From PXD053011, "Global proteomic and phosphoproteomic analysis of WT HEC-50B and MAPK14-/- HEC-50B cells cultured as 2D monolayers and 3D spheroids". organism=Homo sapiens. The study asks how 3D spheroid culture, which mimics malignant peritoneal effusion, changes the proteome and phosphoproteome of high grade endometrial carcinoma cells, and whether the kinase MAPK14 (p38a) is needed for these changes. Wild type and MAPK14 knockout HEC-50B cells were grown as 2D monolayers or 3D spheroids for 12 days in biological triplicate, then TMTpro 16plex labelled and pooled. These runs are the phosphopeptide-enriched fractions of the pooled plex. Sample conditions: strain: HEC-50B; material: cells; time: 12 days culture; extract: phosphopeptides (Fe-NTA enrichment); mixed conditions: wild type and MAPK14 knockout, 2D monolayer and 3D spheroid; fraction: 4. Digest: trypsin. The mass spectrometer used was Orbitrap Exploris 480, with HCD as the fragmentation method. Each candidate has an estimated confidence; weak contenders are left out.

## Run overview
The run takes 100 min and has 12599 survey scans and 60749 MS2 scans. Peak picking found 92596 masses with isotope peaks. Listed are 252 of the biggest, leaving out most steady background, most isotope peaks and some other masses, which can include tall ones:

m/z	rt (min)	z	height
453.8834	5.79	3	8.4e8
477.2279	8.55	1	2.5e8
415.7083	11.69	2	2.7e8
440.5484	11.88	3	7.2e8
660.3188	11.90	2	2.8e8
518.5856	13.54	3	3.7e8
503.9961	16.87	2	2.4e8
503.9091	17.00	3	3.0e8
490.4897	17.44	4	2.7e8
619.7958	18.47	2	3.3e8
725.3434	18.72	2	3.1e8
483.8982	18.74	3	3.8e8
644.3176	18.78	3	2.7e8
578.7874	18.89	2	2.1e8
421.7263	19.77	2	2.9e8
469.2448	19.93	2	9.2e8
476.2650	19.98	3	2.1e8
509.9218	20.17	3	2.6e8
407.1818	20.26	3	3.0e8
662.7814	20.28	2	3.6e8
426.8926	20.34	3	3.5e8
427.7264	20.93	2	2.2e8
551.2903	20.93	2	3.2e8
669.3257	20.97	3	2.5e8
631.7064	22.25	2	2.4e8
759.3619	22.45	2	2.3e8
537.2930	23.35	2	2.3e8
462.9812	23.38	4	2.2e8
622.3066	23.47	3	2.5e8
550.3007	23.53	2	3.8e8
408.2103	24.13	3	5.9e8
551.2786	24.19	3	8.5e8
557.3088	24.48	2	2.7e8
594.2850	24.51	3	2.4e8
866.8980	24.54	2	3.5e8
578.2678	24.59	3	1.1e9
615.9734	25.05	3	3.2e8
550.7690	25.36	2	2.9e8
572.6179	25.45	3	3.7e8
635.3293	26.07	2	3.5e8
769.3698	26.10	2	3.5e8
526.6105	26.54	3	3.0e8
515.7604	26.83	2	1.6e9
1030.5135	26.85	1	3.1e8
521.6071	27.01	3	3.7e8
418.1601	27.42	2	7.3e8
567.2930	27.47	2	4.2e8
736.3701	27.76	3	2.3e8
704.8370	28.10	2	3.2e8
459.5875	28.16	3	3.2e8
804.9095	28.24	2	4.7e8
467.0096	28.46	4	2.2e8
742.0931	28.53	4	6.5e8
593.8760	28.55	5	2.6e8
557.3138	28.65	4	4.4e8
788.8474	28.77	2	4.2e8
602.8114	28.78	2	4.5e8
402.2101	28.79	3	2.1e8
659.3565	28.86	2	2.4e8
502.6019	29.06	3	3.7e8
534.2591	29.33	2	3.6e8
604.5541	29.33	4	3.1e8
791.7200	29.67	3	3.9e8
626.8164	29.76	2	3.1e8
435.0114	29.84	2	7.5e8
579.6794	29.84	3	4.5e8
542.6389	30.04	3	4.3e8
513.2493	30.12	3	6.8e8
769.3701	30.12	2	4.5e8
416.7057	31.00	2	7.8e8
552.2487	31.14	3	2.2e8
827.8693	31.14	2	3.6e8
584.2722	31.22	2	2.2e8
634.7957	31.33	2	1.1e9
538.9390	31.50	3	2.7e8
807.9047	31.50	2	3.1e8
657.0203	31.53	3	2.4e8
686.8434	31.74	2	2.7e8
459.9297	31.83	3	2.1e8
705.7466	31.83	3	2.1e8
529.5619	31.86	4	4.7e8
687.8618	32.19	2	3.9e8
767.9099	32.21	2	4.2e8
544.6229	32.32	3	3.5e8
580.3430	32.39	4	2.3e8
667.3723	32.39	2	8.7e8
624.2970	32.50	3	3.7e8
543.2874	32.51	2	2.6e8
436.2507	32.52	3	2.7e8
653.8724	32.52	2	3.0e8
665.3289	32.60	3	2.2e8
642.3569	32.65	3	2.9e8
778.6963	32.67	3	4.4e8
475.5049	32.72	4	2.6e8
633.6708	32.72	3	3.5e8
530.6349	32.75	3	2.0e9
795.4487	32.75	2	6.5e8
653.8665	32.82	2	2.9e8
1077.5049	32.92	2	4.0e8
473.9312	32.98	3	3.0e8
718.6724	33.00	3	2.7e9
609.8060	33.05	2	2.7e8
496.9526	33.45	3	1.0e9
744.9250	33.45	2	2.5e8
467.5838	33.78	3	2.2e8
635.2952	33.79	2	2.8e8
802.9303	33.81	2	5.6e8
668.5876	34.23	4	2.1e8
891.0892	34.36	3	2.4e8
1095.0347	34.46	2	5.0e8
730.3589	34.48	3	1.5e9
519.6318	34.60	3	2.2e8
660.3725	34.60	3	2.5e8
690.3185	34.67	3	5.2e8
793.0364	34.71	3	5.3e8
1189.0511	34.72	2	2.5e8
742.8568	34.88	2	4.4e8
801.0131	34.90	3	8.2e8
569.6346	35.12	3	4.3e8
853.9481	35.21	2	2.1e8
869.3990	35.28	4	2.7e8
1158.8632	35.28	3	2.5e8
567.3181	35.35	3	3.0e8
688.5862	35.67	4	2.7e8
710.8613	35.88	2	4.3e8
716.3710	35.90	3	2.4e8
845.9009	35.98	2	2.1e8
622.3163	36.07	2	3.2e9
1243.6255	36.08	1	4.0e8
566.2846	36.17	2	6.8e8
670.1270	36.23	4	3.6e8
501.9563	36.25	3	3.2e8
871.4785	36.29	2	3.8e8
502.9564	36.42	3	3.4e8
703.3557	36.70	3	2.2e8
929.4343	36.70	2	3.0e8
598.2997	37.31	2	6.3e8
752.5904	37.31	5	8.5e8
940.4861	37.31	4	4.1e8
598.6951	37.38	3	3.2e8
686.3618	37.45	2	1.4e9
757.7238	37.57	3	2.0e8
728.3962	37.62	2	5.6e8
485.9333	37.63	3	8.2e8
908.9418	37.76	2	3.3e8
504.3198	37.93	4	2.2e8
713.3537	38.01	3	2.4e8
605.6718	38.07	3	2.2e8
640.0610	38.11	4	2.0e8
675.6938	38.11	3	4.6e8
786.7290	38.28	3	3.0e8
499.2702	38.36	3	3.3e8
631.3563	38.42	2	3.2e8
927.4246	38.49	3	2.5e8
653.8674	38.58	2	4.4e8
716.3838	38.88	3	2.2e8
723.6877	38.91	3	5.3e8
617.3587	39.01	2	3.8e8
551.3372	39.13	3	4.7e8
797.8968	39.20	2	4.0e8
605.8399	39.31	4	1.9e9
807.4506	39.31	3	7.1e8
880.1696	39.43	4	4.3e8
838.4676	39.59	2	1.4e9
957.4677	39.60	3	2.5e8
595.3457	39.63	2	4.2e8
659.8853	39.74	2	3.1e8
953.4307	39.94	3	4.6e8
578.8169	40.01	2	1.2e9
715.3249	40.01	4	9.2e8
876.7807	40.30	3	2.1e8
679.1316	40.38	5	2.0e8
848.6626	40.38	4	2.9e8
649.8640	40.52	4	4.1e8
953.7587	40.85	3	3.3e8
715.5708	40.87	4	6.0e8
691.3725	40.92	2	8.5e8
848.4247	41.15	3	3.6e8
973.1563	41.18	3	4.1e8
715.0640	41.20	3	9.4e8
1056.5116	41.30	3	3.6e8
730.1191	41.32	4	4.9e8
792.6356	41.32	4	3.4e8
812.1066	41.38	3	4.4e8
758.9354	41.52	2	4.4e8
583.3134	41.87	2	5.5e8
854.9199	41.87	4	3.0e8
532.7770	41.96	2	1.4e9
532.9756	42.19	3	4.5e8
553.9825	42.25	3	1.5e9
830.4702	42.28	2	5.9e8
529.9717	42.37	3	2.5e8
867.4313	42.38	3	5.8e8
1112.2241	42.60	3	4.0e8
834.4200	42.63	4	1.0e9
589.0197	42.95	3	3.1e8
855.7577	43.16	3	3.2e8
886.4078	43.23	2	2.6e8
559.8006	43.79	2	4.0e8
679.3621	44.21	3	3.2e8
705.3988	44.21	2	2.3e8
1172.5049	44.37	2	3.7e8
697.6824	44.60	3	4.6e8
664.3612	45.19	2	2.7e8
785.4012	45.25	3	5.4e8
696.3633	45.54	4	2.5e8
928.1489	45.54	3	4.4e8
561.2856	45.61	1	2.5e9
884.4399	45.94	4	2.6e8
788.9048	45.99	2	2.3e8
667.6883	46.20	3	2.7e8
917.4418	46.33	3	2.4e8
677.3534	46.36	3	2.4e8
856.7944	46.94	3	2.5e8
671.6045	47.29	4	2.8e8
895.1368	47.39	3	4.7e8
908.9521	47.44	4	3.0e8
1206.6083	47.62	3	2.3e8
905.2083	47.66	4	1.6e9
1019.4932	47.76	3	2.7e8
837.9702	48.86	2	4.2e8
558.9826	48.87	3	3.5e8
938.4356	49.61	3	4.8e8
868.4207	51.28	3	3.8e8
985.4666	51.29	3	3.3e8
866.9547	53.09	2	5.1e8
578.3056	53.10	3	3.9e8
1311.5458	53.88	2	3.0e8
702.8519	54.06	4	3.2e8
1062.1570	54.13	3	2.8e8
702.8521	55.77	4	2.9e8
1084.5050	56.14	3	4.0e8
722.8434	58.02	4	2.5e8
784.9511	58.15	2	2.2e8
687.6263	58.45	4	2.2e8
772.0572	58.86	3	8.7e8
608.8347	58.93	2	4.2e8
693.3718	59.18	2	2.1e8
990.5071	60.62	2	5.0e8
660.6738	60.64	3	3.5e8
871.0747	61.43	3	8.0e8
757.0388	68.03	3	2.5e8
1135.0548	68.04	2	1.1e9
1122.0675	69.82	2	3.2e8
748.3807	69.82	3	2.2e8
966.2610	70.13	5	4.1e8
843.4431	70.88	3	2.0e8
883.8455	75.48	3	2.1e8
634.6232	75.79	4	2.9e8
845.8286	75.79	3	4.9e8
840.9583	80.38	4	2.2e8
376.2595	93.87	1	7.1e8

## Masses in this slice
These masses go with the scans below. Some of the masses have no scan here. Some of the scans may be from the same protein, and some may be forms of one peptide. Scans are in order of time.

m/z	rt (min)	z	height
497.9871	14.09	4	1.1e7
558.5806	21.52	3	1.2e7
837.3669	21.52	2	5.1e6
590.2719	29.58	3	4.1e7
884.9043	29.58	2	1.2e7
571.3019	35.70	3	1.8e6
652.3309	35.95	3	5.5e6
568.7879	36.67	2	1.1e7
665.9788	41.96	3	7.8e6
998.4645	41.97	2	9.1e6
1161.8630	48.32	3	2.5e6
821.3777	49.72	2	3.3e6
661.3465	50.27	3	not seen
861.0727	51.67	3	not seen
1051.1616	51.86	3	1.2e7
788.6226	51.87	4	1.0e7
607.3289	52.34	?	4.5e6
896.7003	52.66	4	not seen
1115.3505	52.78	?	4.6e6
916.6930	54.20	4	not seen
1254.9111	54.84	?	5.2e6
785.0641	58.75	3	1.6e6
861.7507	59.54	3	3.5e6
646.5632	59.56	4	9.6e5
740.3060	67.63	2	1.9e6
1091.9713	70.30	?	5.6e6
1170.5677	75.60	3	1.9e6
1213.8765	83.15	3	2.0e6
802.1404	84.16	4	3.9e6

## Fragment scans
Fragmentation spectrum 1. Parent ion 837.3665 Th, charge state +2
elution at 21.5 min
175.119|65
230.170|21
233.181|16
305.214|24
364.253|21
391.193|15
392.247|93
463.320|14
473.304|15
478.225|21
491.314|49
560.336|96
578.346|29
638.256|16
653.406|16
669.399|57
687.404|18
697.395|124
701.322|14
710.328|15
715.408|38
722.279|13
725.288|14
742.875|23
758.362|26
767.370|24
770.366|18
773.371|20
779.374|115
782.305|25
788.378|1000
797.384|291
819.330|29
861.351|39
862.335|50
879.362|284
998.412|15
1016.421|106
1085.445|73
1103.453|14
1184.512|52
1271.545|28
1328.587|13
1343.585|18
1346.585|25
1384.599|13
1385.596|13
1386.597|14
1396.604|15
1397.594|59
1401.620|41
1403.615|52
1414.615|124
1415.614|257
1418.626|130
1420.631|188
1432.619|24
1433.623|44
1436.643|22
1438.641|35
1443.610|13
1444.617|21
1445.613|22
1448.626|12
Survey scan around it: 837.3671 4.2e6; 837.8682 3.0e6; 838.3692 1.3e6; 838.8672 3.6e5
Proposed peptide: (+304.21)-SVS(+79.97)HPGSC(+57.02)SSER
Confidence in the match: 0.99
Source protein: Pleckstrin homology domain-containing family A member 3 (PLEKHA3, Q9HB20)
Annotated peaks: 175.119 (y_1); 305.214 (whole tag); 364.253 (a_1); 391.193 (y_3); 392.247 (b_1); 463.320 (a_2); 473.304 (b_2-H2O); 478.225 (y_4); 491.314 (b_2); 560.336 (b_3-H3PO4); 638.256 (y_5); 697.395 (b_4-H3PO4); 701.322 (b_11-H3PO4²⁺); 725.288 (y_6); 782.305 (y_7); 788.378 (prec-H3PO4²⁺); 861.351 (y_8-H2O); 862.335 (y_8-NH3); 879.362 (y_8); 998.412 (y_9-H2O); 1016.421 (y_9); 1085.445 (y_10-H3PO4); 1184.512 (y_11-H3PO4)

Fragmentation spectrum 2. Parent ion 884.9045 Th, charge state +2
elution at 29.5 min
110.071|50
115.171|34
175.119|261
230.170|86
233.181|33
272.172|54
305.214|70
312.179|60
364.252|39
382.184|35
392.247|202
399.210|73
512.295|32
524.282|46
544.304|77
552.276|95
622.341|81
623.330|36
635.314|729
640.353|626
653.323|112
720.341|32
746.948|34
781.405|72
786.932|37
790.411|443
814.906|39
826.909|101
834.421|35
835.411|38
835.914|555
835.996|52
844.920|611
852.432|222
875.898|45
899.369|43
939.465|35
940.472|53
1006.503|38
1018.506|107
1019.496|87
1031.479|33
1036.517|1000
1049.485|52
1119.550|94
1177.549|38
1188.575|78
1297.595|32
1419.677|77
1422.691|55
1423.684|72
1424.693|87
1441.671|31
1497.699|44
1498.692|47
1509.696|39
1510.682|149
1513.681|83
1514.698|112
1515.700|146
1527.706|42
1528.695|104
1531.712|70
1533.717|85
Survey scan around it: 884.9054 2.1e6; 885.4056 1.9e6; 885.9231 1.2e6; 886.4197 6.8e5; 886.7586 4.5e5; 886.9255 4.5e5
Proposed peptide: (+304.21)-SC(+57.02)T(+79.97)PSPDQISHR
Confidence in the match: 0.99
Source protein: Zinc finger CCCH-type antiviral protein 1 (ZC3HAV1, Q7Z2W4)
Annotated peaks: 110.071 (imm(H)); 175.119 (y_1); 305.214 (whole tag); 312.179 (y_2); 364.252 (a_1); 382.184 (y_3-NH3); 392.247 (b_1); 399.210 (y_3); 512.295 (y_4); 524.282 (a_2); 552.276 (b_2); 622.341 (y_5-H2O); 623.330 (y_5-NH3); 635.314 (b_3-H3PO4); 640.353 (y_5); 834.421 (y_7-H2O); 835.411 (y_7-NH3); 835.914 (prec-H3PO4²⁺); 852.432 (y_7); 875.898 (prec-H2O²⁺); 899.369 (b_5-H2O); 939.465 (y_8); 1018.506 (y_9-H2O); 1019.496 (y_9-NH3); 1031.479 (b_7-H3PO4); 1036.517 (y_9); 1119.550 (y_10-H3PO4)

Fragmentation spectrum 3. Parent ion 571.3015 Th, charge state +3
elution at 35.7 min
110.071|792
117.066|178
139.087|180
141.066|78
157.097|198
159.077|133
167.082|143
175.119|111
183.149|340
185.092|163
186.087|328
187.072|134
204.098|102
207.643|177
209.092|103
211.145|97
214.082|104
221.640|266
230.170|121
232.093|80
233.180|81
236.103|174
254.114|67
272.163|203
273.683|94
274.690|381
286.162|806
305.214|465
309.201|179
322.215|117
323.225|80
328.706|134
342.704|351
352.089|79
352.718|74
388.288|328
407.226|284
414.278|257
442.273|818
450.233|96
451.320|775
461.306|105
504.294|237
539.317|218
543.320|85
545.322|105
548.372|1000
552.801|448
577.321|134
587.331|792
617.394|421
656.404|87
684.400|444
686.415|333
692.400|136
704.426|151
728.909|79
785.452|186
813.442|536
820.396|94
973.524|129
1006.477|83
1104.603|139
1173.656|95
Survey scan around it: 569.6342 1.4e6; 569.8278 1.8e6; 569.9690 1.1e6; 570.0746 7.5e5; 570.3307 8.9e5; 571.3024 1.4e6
Proposed peptide: (+304.21)-HELEPSS(+79.97)PK(+304.21)
Confidence in the match: 0.99
Source protein: PHD finger protein 6 (PHF6, Q8IWS0)
Annotated peaks: 110.071 (imm(H)); 157.097 (int(PS-CO)); 167.082 (int(PS-H2O)); 185.092 (int(PS)); 221.640 (b_1²⁺); 274.690 (y_2²⁺); 286.162 (b_2²⁺); 305.214 (whole tag); 309.201 (y_3-H3PO4²⁺); 342.704 (b_3²⁺); 352.089 (int(PSS(+79.97))); 352.718 (y_4-H3PO4²⁺); 407.226 (b_4²⁺); 414.278 (a_1); 442.273 (b_1); 450.233 (y_5²⁺); 451.320 (y_1); 543.320 (a_2); 548.372 (y_2); 617.394 (y_3-H3PO4); 656.404 (a_3); 684.400 (b_3); 704.426 (y_4-H3PO4); 785.452 (a_4); 813.442 (b_4)

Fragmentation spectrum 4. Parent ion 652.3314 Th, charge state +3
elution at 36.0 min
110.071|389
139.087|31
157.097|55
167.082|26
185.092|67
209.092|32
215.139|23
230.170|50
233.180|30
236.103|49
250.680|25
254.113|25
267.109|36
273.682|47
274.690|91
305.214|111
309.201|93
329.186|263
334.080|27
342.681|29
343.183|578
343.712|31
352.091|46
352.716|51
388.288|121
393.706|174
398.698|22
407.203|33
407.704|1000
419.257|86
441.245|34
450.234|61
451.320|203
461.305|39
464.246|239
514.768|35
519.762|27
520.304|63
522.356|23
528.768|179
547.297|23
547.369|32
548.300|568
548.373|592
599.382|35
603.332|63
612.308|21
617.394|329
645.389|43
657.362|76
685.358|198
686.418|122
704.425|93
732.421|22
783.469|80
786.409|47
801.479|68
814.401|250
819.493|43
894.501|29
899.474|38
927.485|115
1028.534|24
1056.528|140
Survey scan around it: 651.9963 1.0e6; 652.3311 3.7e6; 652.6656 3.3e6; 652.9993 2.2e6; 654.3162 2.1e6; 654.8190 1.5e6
Compared with scan 3, the neutral mass is about 243.09 Da heavier. Recurring here: that scan's y_1, y_2, y_2²⁺ and y_5²⁺. Moved by the same mass, divided by the ion's charge: that scan's b_1 to 685.358 (b_3 here), b_1²⁺ to 343.183 (b_3²⁺ here), b_2²⁺ to 407.704 (b_4²⁺ here), b_3 to 927.485 (b_5 here), b_3²⁺ to 464.246 (b_5²⁺ here).
Proposed peptide: (+304.21)-NEHELEPSS(+79.97)PK(+304.21)
Confidence in the match: 0.99
Source protein: PHD finger protein 6 (PHF6, Q8IWS0)
Annotated peaks: 110.071 (imm(H)); 157.097 (int(PS-CO)); 167.082 (int(PS-H2O)); 185.092 (int(PS)); 267.109 (int(EH)); 274.690 (y_2²⁺); 305.214 (whole tag); 309.201 (y_3-H3PO4²⁺); 334.080 (int(PSS(+79.97)-H2O)); 343.183 (b_3²⁺); 352.091 (int(PSS(+79.97))); 352.716 (y_4-H3PO4²⁺); 398.698 (b_4-H2O²⁺); 407.704 (b_4²⁺); 419.257 (b_1); 450.234 (y_5²⁺); 451.320 (y_1); 464.246 (b_5²⁺); 519.762 (b_6-H2O²⁺); 520.304 (a_2); 528.768 (b_6²⁺); 548.300 (b_2); 548.373 (y_2); 617.394 (y_3-H3PO4); 657.362 (a_3); 685.358 (b_3); 704.425 (y_4-H3PO4); 786.409 (a_4); 801.479 (y_5-H3PO4); 814.401 (b_4); 927.485 (b_5); 1028.534 (a_6); 1056.528 (b_6)

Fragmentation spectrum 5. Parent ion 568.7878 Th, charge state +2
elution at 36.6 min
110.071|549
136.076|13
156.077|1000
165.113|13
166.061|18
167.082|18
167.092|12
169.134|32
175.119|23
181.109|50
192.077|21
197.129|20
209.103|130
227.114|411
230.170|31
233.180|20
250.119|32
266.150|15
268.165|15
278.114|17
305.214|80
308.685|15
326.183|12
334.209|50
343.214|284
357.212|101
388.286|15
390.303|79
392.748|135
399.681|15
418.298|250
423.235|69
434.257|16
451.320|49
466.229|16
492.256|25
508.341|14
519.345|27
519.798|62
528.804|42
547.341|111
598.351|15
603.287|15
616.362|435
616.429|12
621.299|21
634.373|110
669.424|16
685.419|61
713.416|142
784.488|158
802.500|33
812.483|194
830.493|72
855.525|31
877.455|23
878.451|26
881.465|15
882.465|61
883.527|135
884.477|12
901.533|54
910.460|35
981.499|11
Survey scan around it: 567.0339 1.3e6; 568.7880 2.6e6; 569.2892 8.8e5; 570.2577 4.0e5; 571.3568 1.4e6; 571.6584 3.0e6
Proposed peptide: (+304.21)-LES(+79.97)PVAH
Confidence in the match: 0.99
Source protein: E3 ubiquitin-protein ligase synoviolin (SYVN1, Q86TM6)
Annotated peaks: 110.071 (imm(H)); 156.077 (y_1); 169.134 (int(PV-CO)); 197.129 (int(PV)); 209.103 (y_2-H2O); 227.114 (y_2); 268.165 (int(PVA)); 305.214 (whole tag); 326.183 (y_3); 390.303 (a_1); 418.298 (b_1); 423.235 (y_4); 492.256 (y_5-H3PO4); 519.345 (a_2); 519.798 (prec-H3PO4²⁺); 547.341 (b_2); 616.362 (b_3-H3PO4); 621.299 (y_6-H3PO4); 713.416 (b_4-H3PO4); 812.483 (b_5-H3PO4); 882.465 (a_5); 883.527 (b_6-H3PO4); 910.460 (b_5); 981.499 (b_6)

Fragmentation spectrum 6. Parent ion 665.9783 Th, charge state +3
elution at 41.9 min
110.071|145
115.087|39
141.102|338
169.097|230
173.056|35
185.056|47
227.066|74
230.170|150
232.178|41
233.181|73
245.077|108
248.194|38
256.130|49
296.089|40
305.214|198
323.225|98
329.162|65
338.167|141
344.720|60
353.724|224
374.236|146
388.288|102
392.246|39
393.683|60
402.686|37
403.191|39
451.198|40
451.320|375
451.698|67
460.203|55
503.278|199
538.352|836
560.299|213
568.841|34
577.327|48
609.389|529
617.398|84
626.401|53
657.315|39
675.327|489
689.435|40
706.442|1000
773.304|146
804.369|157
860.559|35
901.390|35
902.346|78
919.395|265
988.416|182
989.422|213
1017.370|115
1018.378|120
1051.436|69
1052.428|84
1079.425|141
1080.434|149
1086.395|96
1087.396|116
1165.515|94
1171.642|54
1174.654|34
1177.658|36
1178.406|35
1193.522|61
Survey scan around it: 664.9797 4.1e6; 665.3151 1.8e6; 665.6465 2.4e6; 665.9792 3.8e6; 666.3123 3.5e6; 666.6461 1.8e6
Proposed peptide: (+304.21)-S(+79.97)EGDEDC(+57.02)LPASK(+304.21)
Confidence in the match: 0.99
Source protein: Ribonuclease P protein subunit p30 (RPP30, P78346)
Annotated peaks: 141.102 (int(PA-CO)); 169.097 (int(PA)); 173.056 (int(GD)); 227.066 (int(DE-H2O)); 245.077 (int(DE)); 256.130 (int(PAS)); 305.214 (whole tag); 344.720 (y_4-H2O²⁺); 353.724 (y_4²⁺); 451.320 (y_1); 503.278 (b_2-H3PO4); 538.352 (y_2); 560.299 (b_3-H3PO4); 609.389 (y_3); 675.327 (b_4-H3PO4); 706.442 (y_4); 773.304 (b_4); 804.369 (b_5-H3PO4); 902.346 (b_5); 919.395 (b_6-H3PO4); 1017.370 (b_6); 1018.378 (b_6 iso1); 1079.425 (b_7-H3PO4); 1080.434 (b_7-H3PO4 iso1)

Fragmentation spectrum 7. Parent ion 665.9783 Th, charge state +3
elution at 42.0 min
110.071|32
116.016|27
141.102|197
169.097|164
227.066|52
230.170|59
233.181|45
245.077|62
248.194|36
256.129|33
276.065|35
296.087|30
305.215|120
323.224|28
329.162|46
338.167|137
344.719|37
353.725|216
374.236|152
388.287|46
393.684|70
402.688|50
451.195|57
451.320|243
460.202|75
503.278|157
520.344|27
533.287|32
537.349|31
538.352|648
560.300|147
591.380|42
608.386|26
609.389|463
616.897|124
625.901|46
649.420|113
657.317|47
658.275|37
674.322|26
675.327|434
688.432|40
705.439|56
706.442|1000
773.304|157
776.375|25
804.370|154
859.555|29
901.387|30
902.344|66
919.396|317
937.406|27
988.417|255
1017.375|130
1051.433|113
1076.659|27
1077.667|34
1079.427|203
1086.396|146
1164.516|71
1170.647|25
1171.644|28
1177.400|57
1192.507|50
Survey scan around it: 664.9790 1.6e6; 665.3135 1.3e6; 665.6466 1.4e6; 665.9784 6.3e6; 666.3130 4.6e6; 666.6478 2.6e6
Same precursor as scan 6 and at about the same time. Recurring here: that scan's b_4, b_5, b_6, y_1, y_2, y_3, y_4 and y_4²⁺.
Proposed peptide: (+304.21)-S(+79.97)EGDEDC(+57.02)LPASK(+304.21)
Confidence in the match: 0.99
Source protein: Ribonuclease P protein subunit p30 (RPP30, P78346)
Annotated peaks: 141.102 (int(PA-CO)); 169.097 (int(PA)); 227.066 (int(DE-H2O)); 245.077 (int(DE)); 256.129 (int(PAS)); 276.065 (int(DC(+57.02))); 305.215 (whole tag); 344.719 (y_4-H2O²⁺); 353.725 (y_4²⁺); 451.320 (y_1); 503.278 (b_2-H3PO4); 520.344 (y_2-H2O); 538.352 (y_2); 560.300 (b_3-H3PO4); 591.380 (y_3-H2O); 609.389 (y_3); 658.275 (b_3); 675.327 (b_4-H3PO4); 688.432 (y_4-H2O); 706.442 (y_4); 773.304 (b_4); 804.370 (b_5-H3PO4); 902.344 (b_5); 919.396 (b_6-H3PO4); 1017.375 (b_6); 1079.427 (b_7-H3PO4); 1177.400 (b_7); 1192.507 (b_8-H3PO4)

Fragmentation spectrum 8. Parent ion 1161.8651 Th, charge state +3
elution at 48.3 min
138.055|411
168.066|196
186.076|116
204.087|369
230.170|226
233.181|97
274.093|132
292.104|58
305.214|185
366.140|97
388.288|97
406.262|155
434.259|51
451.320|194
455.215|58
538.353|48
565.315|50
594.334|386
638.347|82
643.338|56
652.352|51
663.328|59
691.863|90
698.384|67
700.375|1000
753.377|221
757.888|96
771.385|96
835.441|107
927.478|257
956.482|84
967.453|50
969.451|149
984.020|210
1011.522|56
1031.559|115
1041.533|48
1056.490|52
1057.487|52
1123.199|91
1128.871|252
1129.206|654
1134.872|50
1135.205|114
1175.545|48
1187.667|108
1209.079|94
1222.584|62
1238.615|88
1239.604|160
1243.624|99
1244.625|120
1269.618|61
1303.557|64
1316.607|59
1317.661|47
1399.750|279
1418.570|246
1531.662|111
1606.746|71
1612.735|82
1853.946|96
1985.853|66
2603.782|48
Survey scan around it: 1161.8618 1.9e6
Proposed peptide: (+304.21)-TYSDT(+79.97)DSC(+57.02)SDIPLEDPDRPVHC(+57.02)SK(+304.21) with an M+1 precursor
Confidence in the match: 0.45
Also possible: (+304.21)-TYS(+79.97)DTDSC(+57.02)SDIPLEDPDRPVHC(+57.02)SK(+304.21) with an M+1 precursor (0.40); (+304.21)-TYSDTDS(+79.97)C(+57.02)SDIPLEDPDRPVHC(+57.02)SK(+304.21) with an M+1 precursor (0.10)
Too few site-determining ions to place the modification firmly.
Source protein: Pleckstrin homology domain-containing family A member 3 (PLEKHA3, Q9HB20)
Annotated peaks (top candidate): 305.214 (whole tag); 406.262 (b_1); 451.320 (y_1); 455.215 (int(PLED)); 538.353 (y_2); 594.334 (y_7²⁺); 638.347 (b_3-H2O); 643.338 (y_8-NH3²⁺); 691.863 (y_9-NH3²⁺); 698.384 (y_3); 700.375 (y_9²⁺); 753.377 (b_4-H2O); 757.888 (y_10²⁺); 771.385 (b_4); 835.441 (y_4); 927.478 (y_13²⁺); 969.451 (b_6-H3PO4); 984.020 (y_14²⁺); 1031.559 (y_6); 1041.533 (y_15²⁺); 1056.490 (b_7-H3PO4); 1057.487 (b_7-H3PO4 iso1); 1128.871 (prec-H3PO4³⁺); 1129.206 (prec-H3PO4³⁺ iso1); 1187.667 (y_7); 1399.750 (y_9); 1418.570 (b_10-H3PO4); 1531.662 (b_11-H3PO4); 1853.946 (y_13); 1985.853 (b_15-H3PO4)

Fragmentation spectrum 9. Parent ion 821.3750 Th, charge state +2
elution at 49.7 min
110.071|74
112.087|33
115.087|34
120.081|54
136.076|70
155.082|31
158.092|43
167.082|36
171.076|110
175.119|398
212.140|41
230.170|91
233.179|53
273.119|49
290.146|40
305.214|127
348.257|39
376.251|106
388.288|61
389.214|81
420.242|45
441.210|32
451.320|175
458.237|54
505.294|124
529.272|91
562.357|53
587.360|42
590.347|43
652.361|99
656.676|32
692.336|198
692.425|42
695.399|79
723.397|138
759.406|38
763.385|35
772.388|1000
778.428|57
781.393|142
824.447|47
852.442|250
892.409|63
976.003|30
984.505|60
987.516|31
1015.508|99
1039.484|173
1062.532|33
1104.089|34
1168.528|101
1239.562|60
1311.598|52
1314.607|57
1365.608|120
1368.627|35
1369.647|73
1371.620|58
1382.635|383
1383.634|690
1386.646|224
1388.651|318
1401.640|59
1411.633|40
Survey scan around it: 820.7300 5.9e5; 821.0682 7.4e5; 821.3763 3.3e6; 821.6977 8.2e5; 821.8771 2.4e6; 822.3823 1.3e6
Proposed peptide: (+304.21)-AEFAEYAS(+79.97)VDR
Confidence in the match: 0.99
Source protein: Phosphoprotein associated with glycosphingolipid-enriched microdomains 1 (PAG1, Q9NWQ8)
Annotated peaks: 112.087 (imm(R-NH3)); 120.081 (imm(F)); 136.076 (imm(Y)); 158.092 (y_1-NH3); 175.119 (y_1); 273.119 (y_2-NH3); 290.146 (y_2); 305.214 (whole tag); 348.257 (a_1); 376.251 (b_1); 389.214 (y_3); 458.237 (y_4-H3PO4); 505.294 (b_2); 529.272 (y_5-H3PO4); 652.361 (b_3); 692.336 (y_6-H3PO4); 723.397 (b_4); 772.388 (prec-H3PO4²⁺); 824.447 (a_5); 852.442 (b_5); 892.409 (y_8-H3PO4); 987.516 (a_6); 1015.508 (b_6); 1039.484 (y_9-H3PO4); 1168.528 (y_10-H3PO4); 1369.647 (b_10-H3PO4)

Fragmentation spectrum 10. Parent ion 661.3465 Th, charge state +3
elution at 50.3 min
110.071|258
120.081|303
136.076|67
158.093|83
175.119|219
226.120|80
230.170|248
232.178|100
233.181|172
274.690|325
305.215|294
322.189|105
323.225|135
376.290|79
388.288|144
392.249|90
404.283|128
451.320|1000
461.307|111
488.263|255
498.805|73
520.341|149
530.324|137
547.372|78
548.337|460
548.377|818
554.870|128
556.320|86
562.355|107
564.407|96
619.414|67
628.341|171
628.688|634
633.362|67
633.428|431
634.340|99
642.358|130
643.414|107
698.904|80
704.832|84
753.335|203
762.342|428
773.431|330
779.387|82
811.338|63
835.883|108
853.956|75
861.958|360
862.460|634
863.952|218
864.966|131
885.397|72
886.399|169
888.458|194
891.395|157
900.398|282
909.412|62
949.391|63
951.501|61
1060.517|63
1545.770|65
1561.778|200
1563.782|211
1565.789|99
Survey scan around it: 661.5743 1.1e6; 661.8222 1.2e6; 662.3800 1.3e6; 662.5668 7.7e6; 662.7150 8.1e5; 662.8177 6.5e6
Proposed peptide: (+304.21)-SK(+304.21)GDDATLPS(+79.97)FR
Confidence in the match: 0.98
Source protein: Rho GTPase-activating protein 18 (ARHGAP18, Q8N392)
Annotated peaks: 120.081 (imm(F)); 158.093 (y_1-NH3); 175.119 (y_1); 305.215 (whole tag); 322.189 (y_2); 392.249 (b_1); 488.263 (y_4-H3PO4); 498.805 (b_4²⁺); 556.320 (b_5²⁺); 628.688 (prec-H3PO4³⁺); 633.362 (b_7-H2O²⁺); 642.358 (b_7²⁺); 698.904 (b_8²⁺); 773.431 (y_7-H3PO4); 888.458 (y_8-H3PO4); 1060.517 (y_10-H3PO4)

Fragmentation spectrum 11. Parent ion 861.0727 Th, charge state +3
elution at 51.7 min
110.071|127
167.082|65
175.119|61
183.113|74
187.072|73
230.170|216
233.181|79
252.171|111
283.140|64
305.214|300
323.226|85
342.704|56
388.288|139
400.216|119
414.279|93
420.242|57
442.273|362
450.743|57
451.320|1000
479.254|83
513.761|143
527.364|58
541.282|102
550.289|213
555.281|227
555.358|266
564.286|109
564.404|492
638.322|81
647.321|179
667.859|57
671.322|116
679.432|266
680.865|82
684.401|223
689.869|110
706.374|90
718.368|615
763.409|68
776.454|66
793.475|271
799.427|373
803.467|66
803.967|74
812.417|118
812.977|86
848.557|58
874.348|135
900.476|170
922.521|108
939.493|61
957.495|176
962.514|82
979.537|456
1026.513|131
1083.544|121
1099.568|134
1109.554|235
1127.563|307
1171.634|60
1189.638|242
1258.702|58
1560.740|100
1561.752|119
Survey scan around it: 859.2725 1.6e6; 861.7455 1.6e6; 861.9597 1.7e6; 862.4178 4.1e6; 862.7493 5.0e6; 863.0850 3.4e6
Proposed peptide: (+304.21)-HIEDTGS(+79.97)TPS(+79.97)IGENDLK(+304.21)
Confidence in the match: 0.90
Also possible: (+304.21)-HIEDTGST(+79.97)PS(+79.97)IGENDLK(+304.21) (0.10)
Too few site-determining ions to place the modification firmly.
Source protein: Rapamycin-insensitive companion of mTOR (RICTOR, Q6R327)
Annotated peaks (top candidate): 110.071 (imm(H)); 187.072 (int(GE)); 305.214 (whole tag); 342.704 (b_3²⁺); 400.216 (b_4²⁺); 414.279 (a_1); 442.273 (b_1); 450.743 (b_5²⁺); 451.320 (y_1); 479.254 (b_6²⁺); 513.761 (b_7-H3PO4²⁺); 527.364 (a_2); 555.358 (b_2); 564.286 (b_8-H3PO4²⁺); 564.404 (y_2); 679.432 (y_3); 684.401 (b_3); 776.454 (y_4-NH3); 793.475 (y_4); 799.427 (b_4); 900.476 (b_5); 922.521 (y_5); 939.493 (b_6-H2O); 957.495 (b_6); 962.514 (y_6-NH3); 979.537 (y_6); 1026.513 (b_7-H3PO4); 1127.563 (b_8-H3PO4); 1258.702 (y_9-H3PO4)

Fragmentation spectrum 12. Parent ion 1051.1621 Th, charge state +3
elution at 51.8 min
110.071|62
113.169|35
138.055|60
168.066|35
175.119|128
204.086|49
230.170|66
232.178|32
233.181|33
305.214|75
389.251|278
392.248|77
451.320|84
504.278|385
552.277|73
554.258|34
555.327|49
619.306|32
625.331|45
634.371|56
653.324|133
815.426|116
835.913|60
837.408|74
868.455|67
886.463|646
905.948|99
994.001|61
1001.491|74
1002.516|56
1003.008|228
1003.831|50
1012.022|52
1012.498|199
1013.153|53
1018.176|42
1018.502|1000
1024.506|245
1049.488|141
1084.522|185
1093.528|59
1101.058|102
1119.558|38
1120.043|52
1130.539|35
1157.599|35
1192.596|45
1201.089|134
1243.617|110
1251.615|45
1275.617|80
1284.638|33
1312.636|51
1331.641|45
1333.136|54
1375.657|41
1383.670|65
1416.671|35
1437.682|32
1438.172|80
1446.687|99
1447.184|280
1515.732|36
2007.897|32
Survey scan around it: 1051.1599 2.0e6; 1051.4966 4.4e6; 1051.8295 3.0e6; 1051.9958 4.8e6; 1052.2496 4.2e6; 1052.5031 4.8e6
Against scan 2, the neutral mass is about 1382.67 Da heavier. Recurring here: that scan's b_1, b_2 and y_1.
Proposed peptide: (+304.21)-SC(+57.02)TPSPDQISHRAS(+79.97)LEDAPVDDLTR
Confidence in the match: 0.99
Source protein: Zinc finger CCCH-type antiviral protein 1 (ZC3HAV1, Q7Z2W4)
Annotated peaks: 110.071 (imm(H)); 175.119 (y_1); 305.214 (whole tag); 389.251 (y_3); 392.248 (b_1); 504.278 (y_4); 552.277 (b_2); 619.306 (y_5); 625.331 (a_3); 653.324 (b_3); 815.426 (y_7); 835.913 (b_12²⁺); 837.408 (b_5); 868.455 (y_8-H2O); 886.463 (y_8); 905.948 (b_14-H3PO4²⁺); 1001.491 (y_9); 1003.008 (y_18-H3PO4²⁺); 1018.502 (prec-H3PO4³⁺); 1049.488 (b_7); 1084.522 (b_17-H3PO4²⁺); 1120.043 (b_18-H3PO4²⁺); 1130.539 (y_10); 1201.089 (y_22-H3PO4²⁺); 1243.617 (y_11); 1251.615 (y_23-H3PO4²⁺); 1275.617 (b_21-H3PO4²⁺); 1312.636 (y_12-H3PO4); 1331.641 (y_24-H3PO4²⁺); 1333.136 (b_22-H3PO4²⁺); 1383.670 (y_13-H3PO4)

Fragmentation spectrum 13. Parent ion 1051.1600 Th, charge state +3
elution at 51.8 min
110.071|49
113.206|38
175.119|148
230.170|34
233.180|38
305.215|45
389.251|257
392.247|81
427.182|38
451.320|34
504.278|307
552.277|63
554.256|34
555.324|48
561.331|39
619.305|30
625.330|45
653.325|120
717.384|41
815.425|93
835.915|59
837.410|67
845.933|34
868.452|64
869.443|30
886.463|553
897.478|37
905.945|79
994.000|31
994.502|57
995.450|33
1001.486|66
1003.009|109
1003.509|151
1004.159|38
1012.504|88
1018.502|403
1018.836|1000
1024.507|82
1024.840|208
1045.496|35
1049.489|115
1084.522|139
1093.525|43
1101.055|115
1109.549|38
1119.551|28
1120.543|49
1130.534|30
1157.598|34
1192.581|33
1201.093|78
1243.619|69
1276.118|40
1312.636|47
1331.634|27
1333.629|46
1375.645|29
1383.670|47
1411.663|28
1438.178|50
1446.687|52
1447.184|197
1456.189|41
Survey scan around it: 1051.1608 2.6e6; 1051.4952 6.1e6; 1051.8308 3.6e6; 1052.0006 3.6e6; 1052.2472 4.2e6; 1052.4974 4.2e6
Same precursor as scan 12 and at about the same time. Shared peaks include that scan's y_3, y_4, y_5, y_7, y_8, y_9, y_10 and y_11.
Proposed peptide: (+304.21)-SC(+57.02)TPSPDQISHRAS(+79.97)LEDAPVDDLTR
Confidence in the match: 0.99
Source protein: Zinc finger CCCH-type antiviral protein 1 (ZC3HAV1, Q7Z2W4)
Annotated peaks: 110.071 (imm(H)); 175.119 (y_1); 305.215 (whole tag); 389.251 (y_3); 392.247 (b_1); 427.182 (int(PVDD)); 504.278 (y_4); 552.277 (b_2); 619.305 (y_5); 625.330 (a_3); 653.325 (b_3); 815.425 (y_7); 835.915 (b_12²⁺); 837.410 (b_5); 868.452 (y_8-H2O); 869.443 (y_8-NH3); 886.463 (y_8); 905.945 (b_14-H3PO4²⁺); 1001.486 (y_9); 1003.009 (y_18-H3PO4²⁺); 1003.509 (y_18-H3PO4²⁺ iso1); 1018.502 (prec-H3PO4³⁺); 1018.836 (prec-H3PO4³⁺ iso1); 1049.489 (b_7); 1084.522 (b_17-H3PO4²⁺); 1130.534 (y_10); 1201.093 (y_22-H3PO4²⁺); 1243.619 (y_11); 1312.636 (y_12-H3PO4); 1331.634 (y_24-H3PO4²⁺); 1383.670 (y_13-H3PO4)

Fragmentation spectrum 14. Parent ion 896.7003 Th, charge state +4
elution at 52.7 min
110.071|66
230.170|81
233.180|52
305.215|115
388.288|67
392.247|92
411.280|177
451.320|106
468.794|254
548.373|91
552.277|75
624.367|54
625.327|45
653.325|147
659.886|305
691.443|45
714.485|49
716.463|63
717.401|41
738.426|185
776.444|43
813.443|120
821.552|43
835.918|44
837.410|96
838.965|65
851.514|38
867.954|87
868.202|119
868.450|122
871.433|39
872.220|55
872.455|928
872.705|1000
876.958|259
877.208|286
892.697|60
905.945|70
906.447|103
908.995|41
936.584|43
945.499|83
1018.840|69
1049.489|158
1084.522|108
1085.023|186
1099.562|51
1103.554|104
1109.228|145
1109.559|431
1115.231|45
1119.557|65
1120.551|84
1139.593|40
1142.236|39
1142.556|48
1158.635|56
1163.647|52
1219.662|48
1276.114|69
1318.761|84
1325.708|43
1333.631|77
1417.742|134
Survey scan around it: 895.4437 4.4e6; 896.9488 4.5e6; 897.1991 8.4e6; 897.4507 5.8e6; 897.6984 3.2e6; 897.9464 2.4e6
Compared with scan 12, the neutral mass is about 432.31 Da heavier. Recurring here: that scan's b_1, b_2, b_3, b_5, b_7 and b_12²⁺. Moved by the same mass: that scan's y_3 to 821.552 (y_4 here), y_4 to 936.584 (y_5 here), y_8 to 1318.761 (y_9 here).
Proposed peptide: (+304.21)-SC(+57.02)TPSPDQISHRAS(+79.97)LEDAPVDDLTRK(+304.21)
Confidence in the match: 0.90
Also possible: (+304.21)-SC(+57.02)TPSPDQIS(+79.97)HRASLEDAPVDDLTRK(+304.21) (0.10)
Too few site-determining ions to place the modification firmly.
Source protein: Zinc finger CCCH-type antiviral protein 1 (ZC3HAV1, Q7Z2W4)
Annotated peaks (top candidate): 110.071 (imm(H)); 305.215 (whole tag); 392.247 (b_1); 411.280 (y_4²⁺); 451.320 (y_1); 468.794 (y_5²⁺); 552.277 (b_2); 624.367 (y_8²⁺); 625.327 (a_3); 653.325 (b_3); 659.886 (y_9²⁺); 691.443 (y_3-NH3); 717.401 (y_10²⁺); 821.552 (y_4); 835.918 (b_12²⁺); 837.410 (b_5); 871.433 (b_13²⁺); 905.945 (b_14-H3PO4²⁺); 906.447 (b_14-H3PO4²⁺ iso1); 936.584 (y_5); 1049.489 (b_7); 1084.522 (b_17-H3PO4²⁺); 1085.023 (b_17-H3PO4²⁺ iso1); 1318.761 (y_9)

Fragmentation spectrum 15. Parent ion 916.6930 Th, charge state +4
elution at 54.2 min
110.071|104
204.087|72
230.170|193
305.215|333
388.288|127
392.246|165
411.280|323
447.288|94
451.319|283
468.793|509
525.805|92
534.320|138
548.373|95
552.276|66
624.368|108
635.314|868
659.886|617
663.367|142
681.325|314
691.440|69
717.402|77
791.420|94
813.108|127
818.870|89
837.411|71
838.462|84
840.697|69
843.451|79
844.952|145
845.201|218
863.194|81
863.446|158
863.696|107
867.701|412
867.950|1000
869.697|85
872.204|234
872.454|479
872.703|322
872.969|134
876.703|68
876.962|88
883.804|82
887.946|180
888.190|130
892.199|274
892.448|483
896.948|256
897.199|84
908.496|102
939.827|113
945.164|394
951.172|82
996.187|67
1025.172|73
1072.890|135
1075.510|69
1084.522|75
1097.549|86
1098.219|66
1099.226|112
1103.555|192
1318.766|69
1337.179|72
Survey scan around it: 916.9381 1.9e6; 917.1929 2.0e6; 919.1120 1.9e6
Proposed peptide: (+304.21)-SC(+57.02)T(+79.97)PSPDQISHRAS(+79.97)LEDAPVDDLTRK(+304.21)
Confidence in the match: 0.35
Also possible: (+304.21)-SC(+57.02)T(+79.97)PS(+79.97)PDQISHRASLEDAPVDDLTRK(+304.21) (0.30); (+304.21)-SC(+57.02)TPSPDQIS(+79.97)HRAS(+79.97)LEDAPVDDLTRK(+304.21) (0.05); (+304.21)-SC(+57.02)T(+79.97)PSPDQIS(+79.97)HRASLEDAPVDDLTRK(+304.21) (0.05)
Too few site-determining ions to place the modification firmly.
Source protein: Zinc finger CCCH-type antiviral protein 1 (ZC3HAV1, Q7Z2W4)
Annotated peaks (top candidate): 110.071 (imm(H)); 305.215 (whole tag); 392.246 (b_1); 411.280 (y_4²⁺); 451.319 (y_1); 468.793 (y_5²⁺); 552.276 (b_2); 624.368 (y_8²⁺); 635.314 (b_3-H3PO4); 659.886 (y_9²⁺); 691.440 (y_3-NH3); 717.402 (y_10²⁺); 838.462 (y_12²⁺); 872.969 (y_13-H3PO4²⁺); 892.199 (prec-H3PO4⁴⁺); 892.448 (prec-H3PO4⁴⁺ iso1); 908.496 (y_14-H3PO4²⁺); 1318.766 (y_9)

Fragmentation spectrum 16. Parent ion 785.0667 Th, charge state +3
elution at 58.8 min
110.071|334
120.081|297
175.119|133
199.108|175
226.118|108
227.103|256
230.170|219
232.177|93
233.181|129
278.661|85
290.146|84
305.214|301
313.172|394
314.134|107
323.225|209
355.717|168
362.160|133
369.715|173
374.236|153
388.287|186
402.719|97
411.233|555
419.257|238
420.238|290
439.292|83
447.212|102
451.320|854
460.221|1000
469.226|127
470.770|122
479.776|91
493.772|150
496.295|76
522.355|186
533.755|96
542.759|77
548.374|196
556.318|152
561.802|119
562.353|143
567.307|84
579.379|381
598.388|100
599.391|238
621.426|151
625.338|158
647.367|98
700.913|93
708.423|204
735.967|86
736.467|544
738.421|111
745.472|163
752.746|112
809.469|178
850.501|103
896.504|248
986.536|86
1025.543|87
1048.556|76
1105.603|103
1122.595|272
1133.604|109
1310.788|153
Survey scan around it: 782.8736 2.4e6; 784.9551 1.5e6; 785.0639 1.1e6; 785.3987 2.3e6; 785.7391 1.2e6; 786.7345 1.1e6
Proposed peptide: (+304.21)-NHS(+79.97)LTFFPESTEQK(+304.21)
Confidence in the match: 0.99
Source protein: Centrosomal protein of 97 kDa (CEP97, Q8IW35)
Annotated peaks: 110.071 (imm(H)); 120.081 (imm(F)); 199.108 (int(PE-CO)); 227.103 (int(PE)); 278.661 (b_2²⁺); 305.214 (whole tag); 313.172 (b_3-H3PO4²⁺); 314.134 (int(PES)); 362.160 (b_3²⁺); 369.715 (b_4-H3PO4²⁺); 419.257 (b_1); 420.238 (b_5-H3PO4²⁺); 451.320 (y_1); 460.221 (b_5-H2O²⁺); 469.226 (b_5²⁺); 493.772 (b_6-H3PO4²⁺); 533.755 (b_6-H2O²⁺); 542.759 (b_6²⁺); 556.318 (b_2); 561.802 (y_7²⁺); 562.353 (y_2-NH3); 567.307 (b_7-H3PO4²⁺); 579.379 (y_2); 625.338 (b_3-H3PO4); 708.423 (y_3); 738.421 (b_4-H3PO4); 809.469 (y_4); 896.504 (y_5); 986.536 (b_6-H3PO4); 1025.543 (y_6); 1122.595 (y_7); 1133.604 (b_7-H3PO4)

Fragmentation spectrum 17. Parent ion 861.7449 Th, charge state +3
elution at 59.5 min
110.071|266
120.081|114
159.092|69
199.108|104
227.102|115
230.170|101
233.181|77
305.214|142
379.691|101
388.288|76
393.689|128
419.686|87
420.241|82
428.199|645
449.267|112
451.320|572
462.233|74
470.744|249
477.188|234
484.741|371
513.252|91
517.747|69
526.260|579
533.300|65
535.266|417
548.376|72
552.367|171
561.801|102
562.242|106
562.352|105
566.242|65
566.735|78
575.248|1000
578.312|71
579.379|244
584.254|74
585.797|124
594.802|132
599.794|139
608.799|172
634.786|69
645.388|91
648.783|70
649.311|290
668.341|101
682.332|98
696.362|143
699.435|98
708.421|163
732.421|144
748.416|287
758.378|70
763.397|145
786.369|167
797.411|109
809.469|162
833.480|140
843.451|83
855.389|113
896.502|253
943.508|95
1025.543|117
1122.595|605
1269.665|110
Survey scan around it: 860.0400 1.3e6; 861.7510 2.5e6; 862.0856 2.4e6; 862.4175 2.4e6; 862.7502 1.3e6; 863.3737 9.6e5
Compared with scan 16, the neutral mass is about 230.03 Da heavier. Shared peaks include that scan's y_1, y_2, y_3, y_4, y_5, y_6, y_7 and y_7²⁺. Shifted by that mass, divided by the ion's charge: scan 16's b_2 to 786.369 (b_4 here), b_2²⁺ to 393.689 (b_4²⁺ here), b_3²⁺ to 477.188 (b_5²⁺ here), b_5²⁺ to 584.254 (b_7²⁺ here).
Proposed peptide: (+304.21)-DDNHS(+79.97)LTFFPESTEQK(+304.21)
Confidence in the match: 0.99
Source protein: Centrosomal protein of 97 kDa (CEP97, Q8IW35)
Annotated peaks: 110.071 (imm(H)); 120.081 (imm(F)); 199.108 (int(PE-CO)); 227.102 (int(PE)); 305.214 (whole tag); 393.689 (b_4²⁺); 420.241 (b_1); 428.199 (b_5-H3PO4²⁺); 451.320 (y_1); 477.188 (b_5²⁺); 484.741 (b_6-H3PO4²⁺); 535.266 (b_2); 561.801 (y_7²⁺); 562.352 (y_2-NH3); 575.248 (b_7-H2O²⁺); 579.379 (y_2); 584.254 (b_7²⁺); 608.799 (b_8-H3PO4²⁺); 648.783 (b_8-H2O²⁺); 649.311 (b_3); 682.332 (b_9-H3PO4²⁺); 708.421 (y_3); 758.378 (a_4); 786.369 (b_4); 809.469 (y_4); 855.389 (b_5-H3PO4); 896.502 (y_5); 1025.543 (y_6); 1122.595 (y_7); 1269.665 (y_8)

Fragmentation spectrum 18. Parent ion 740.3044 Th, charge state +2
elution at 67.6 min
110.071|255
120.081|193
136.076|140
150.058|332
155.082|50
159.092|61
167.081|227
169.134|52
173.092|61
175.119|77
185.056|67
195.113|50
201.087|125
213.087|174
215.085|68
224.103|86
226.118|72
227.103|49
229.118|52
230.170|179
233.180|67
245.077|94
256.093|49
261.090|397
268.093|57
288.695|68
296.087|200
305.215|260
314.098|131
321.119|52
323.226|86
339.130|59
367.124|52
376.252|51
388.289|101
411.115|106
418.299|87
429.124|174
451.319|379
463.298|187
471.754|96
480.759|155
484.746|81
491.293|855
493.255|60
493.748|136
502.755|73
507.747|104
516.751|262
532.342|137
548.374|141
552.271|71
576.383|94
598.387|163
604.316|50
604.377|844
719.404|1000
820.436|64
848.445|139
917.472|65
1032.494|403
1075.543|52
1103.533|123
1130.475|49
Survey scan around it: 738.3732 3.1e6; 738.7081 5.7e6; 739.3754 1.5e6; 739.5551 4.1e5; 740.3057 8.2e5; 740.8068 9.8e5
Proposed peptide: (+304.21)-WLDES(+79.97)DAEM
Confidence in the match: 0.99
Source protein: Very-long-chain (3R)-3-hydroxyacyl-CoA dehydratase 3 (HACD3, Q9P035)
Annotated peaks: 150.058 (y_1); 159.092 (imm(W)); 173.092 (int(AE-CO)); 201.087 (int(AE)); 229.118 (int(LD)); 245.077 (int(DE)); 261.090 (y_2-H2O); 305.215 (whole tag); 463.298 (a_1); 491.293 (b_1); 576.383 (a_2); 604.377 (b_2); 719.404 (b_3); 848.445 (b_4); 917.472 (b_5-H3PO4); 1032.494 (b_6-H3PO4); 1103.533 (b_7-H3PO4); 1130.475 (b_6)

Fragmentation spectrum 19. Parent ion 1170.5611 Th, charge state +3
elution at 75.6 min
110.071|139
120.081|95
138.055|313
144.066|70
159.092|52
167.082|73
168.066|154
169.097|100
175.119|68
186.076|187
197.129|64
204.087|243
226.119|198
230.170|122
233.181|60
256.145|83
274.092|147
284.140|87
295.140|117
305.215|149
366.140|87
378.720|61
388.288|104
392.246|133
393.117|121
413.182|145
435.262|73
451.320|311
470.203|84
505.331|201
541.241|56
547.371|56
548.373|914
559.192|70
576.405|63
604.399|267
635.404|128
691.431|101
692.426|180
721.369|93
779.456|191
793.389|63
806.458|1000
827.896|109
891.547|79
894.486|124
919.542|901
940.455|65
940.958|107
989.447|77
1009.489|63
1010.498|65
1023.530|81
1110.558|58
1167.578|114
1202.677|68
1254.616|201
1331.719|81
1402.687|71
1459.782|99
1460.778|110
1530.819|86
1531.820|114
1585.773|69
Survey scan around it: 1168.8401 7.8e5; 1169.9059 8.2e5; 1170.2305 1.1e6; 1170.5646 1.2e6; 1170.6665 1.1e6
Proposed peptide: unknown

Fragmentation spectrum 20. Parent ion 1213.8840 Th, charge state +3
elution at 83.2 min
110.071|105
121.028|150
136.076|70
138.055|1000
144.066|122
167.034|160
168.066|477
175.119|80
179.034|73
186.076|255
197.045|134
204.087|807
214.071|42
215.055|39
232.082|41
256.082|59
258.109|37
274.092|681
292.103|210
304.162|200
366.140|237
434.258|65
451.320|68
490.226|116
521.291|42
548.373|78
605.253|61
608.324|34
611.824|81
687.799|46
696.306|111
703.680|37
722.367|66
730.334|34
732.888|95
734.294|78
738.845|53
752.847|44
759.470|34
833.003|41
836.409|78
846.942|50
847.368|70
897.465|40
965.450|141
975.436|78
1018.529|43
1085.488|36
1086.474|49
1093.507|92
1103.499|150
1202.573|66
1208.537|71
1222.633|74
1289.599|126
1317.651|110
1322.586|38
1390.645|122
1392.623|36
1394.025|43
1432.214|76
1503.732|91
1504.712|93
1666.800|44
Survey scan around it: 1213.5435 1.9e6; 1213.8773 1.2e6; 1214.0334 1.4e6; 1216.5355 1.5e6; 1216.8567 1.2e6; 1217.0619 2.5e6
Proposed peptide: (+304.21)-ESSNNEQDNS(+79.97)LLEQYLTSVQQLEDADER with an M+1 precursor
Confidence in the match: 0.98
Source protein: Centrosomal protein of 97 kDa (CEP97, Q8IW35)
Annotated peaks: 136.076 (imm(Y)); 175.119 (y_1); 304.162 (y_2); 434.258 (b_1); 490.226 (y_4); 521.291 (b_2); 605.253 (y_5); 608.324 (b_3); 722.367 (b_4); 734.294 (y_6); 836.409 (b_5); 965.450 (b_6); 975.436 (y_8); 1085.488 (y_9-H2O); 1086.474 (y_9-NH3); 1093.507 (b_7); 1103.499 (y_9); 1202.573 (y_10); 1208.537 (b_8); 1289.599 (y_11); 1322.586 (b_9); 1390.645 (y_12); 1503.732 (y_13); 1666.800 (y_14)

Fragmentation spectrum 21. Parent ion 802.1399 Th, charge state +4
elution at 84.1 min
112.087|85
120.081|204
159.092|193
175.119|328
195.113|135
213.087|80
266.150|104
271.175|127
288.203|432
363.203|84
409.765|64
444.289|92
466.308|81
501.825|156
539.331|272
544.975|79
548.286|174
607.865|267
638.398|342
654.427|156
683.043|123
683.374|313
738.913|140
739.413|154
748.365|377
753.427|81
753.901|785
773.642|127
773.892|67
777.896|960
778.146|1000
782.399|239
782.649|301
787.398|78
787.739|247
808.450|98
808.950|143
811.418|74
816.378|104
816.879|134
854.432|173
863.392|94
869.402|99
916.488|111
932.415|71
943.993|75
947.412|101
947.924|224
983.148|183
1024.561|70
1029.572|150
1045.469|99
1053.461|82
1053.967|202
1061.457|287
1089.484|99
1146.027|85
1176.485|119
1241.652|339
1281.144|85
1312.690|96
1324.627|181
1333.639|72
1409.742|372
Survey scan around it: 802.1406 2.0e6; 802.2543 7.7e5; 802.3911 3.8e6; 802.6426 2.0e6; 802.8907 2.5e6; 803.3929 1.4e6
Proposed peptide: (+304.21)-RPLFLAPDFDRWLDES(+79.97)DAEMELR
Confidence in the match: 0.99
Source protein: Very-long-chain (3R)-3-hydroxyacyl-CoA dehydratase 3 (HACD3, Q9P035)
Annotated peaks: 112.087 (imm(R-NH3)); 120.081 (imm(F)); 159.092 (imm(W)); 175.119 (y_1); 271.175 (y_2-NH3); 288.203 (y_2); 409.765 (b_4²⁺); 466.308 (b_5²⁺); 501.825 (b_6²⁺); 544.975 (b_11³⁺); 548.286 (y_4); 607.865 (b_8²⁺); 654.427 (b_3-NH3); 683.043 (b_14³⁺); 738.913 (b_10²⁺); 739.413 (b_10²⁺ iso1); 748.365 (y_6); 808.450 (b_11-NH3²⁺); 808.950 (b_11-NH3²⁺ iso1); 816.378 (y_13-H3PO4²⁺); 816.879 (y_13-H3PO4²⁺ iso1); 863.392 (y_7); 932.415 (y_8-H3PO4); 1053.461 (y_17-H3PO4²⁺); 1053.967 (y_17-H3PO4²⁺ iso1); 1061.457 (y_9-H3PO4); 1176.485 (y_10-H3PO4)

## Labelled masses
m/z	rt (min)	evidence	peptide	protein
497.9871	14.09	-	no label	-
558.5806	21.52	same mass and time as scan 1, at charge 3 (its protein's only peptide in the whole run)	(+304.21)-SVS(+79.97)HPGSC(+57.02)SSER	PLEKHA3 (rests on one peptide)
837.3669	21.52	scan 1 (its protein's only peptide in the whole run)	(+304.21)-SVS(+79.97)HPGSC(+57.02)SSER	PLEKHA3 (rests on one peptide)
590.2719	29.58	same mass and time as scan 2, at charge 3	(+304.21)-SC(+57.02)T(+79.97)PSPDQISHR	ZC3HAV1
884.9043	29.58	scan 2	(+304.21)-SC(+57.02)T(+79.97)PSPDQISHR	ZC3HAV1
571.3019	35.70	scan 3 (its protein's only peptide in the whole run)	(+304.21)-HELEPSS(+79.97)PK(+304.21)	PHF6 (rests on one peptide)
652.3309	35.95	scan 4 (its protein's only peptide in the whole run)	(+304.21)-NEHELEPSS(+79.97)PK(+304.21)	PHF6 (rests on one peptide)
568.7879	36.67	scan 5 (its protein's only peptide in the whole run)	(+304.21)-LES(+79.97)PVAH	SYVN1 (rests on one peptide)
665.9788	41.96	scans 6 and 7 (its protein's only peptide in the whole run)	(+304.21)-S(+79.97)EGDEDC(+57.02)LPASK(+304.21)	RPP30 (rests on one peptide)
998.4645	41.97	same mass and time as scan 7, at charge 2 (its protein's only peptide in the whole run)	(+304.21)-S(+79.97)EGDEDC(+57.02)LPASK(+304.21)	RPP30 (rests on one peptide)
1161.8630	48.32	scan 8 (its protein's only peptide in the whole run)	(+304.21)-TYSDT(+79.97)DSC(+57.02)SDIPLEDPDRPVHC(+57.02)SK(+304.21) with an M+1 precursor (site uncertain)	PLEKHA3 (rests on one peptide)
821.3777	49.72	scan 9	(+304.21)-AEFAEYAS(+79.97)VDR	PAG1
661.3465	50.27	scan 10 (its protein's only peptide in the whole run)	(+304.21)-SK(+304.21)GDDATLPS(+79.97)FR	ARHGAP18 (rests on one peptide)
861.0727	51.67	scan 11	(+304.21)-HIEDTGS(+79.97)TPS(+79.97)IGENDLK(+304.21) (site uncertain)	RICTOR
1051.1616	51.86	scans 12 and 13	(+304.21)-SC(+57.02)TPSPDQISHRAS(+79.97)LEDAPVDDLTR	ZC3HAV1
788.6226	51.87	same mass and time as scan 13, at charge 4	(+304.21)-SC(+57.02)TPSPDQISHRAS(+79.97)LEDAPVDDLTR	ZC3HAV1
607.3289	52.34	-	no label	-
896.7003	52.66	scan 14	(+304.21)-SC(+57.02)TPSPDQISHRAS(+79.97)LEDAPVDDLTRK(+304.21) (site uncertain)	ZC3HAV1
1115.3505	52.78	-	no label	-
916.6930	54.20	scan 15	(+304.21)-SC(+57.02)T(+79.97)PSPDQISHRAS(+79.97)LEDAPVDDLTRK(+304.21) (site uncertain)	ZC3HAV1
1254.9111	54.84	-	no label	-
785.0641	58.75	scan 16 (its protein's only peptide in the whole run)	(+304.21)-NHS(+79.97)LTFFPESTEQK(+304.21)	CEP97 (rests on one peptide)
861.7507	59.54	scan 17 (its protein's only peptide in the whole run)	(+304.21)-DDNHS(+79.97)LTFFPESTEQK(+304.21)	CEP97 (rests on one peptide)
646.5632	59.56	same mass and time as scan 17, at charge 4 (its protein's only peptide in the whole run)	(+304.21)-DDNHS(+79.97)LTFFPESTEQK(+304.21)	CEP97 (rests on one peptide)
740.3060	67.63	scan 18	(+304.21)-WLDES(+79.97)DAEM	HACD3
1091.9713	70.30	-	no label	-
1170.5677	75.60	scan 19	no label	-
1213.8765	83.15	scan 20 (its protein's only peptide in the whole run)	(+304.21)-ESSNNEQDNS(+79.97)LLEQYLTSVQQLEDADER with an M+1 precursor	CEP97 (rests on one peptide)
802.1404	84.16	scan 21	(+304.21)-RPLFLAPDFDRWLDES(+79.97)DAEMELR	HACD3

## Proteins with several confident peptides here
- Scans 1 and 8: 2 peptides of Pleckstrin homology domain-containing family A member 3 (PLEKHA3, Q9HB20). These scans cover residues 209-220 and 242-265 of its 300 residues.
- Scans 2, 12, 13, 14 and 15: 3 peptides of Zinc finger CCCH-type antiviral protein 1 (ZC3HAV1, Q7Z2W4). These scans cover residues 271-296 of its 902 residues.
- Scans 3 and 4: 2 peptides of PHD finger protein 6 (PHF6, Q8IWS0). These scans cover residues 147-157 of its 365 residues.
- Scans 16, 17 and 20: 3 peptides of Centrosomal protein of 97 kDa (CEP97, Q8IW35). These scans cover residues 496-511 and 761-788 of its 865 residues.
- Scans 18 and 21: 2 peptides of Very-long-chain (3R)-3-hydroxyacyl-CoA dehydratase 3 (HACD3, Q9P035). These scans cover residues 99-121 of its 362 residues.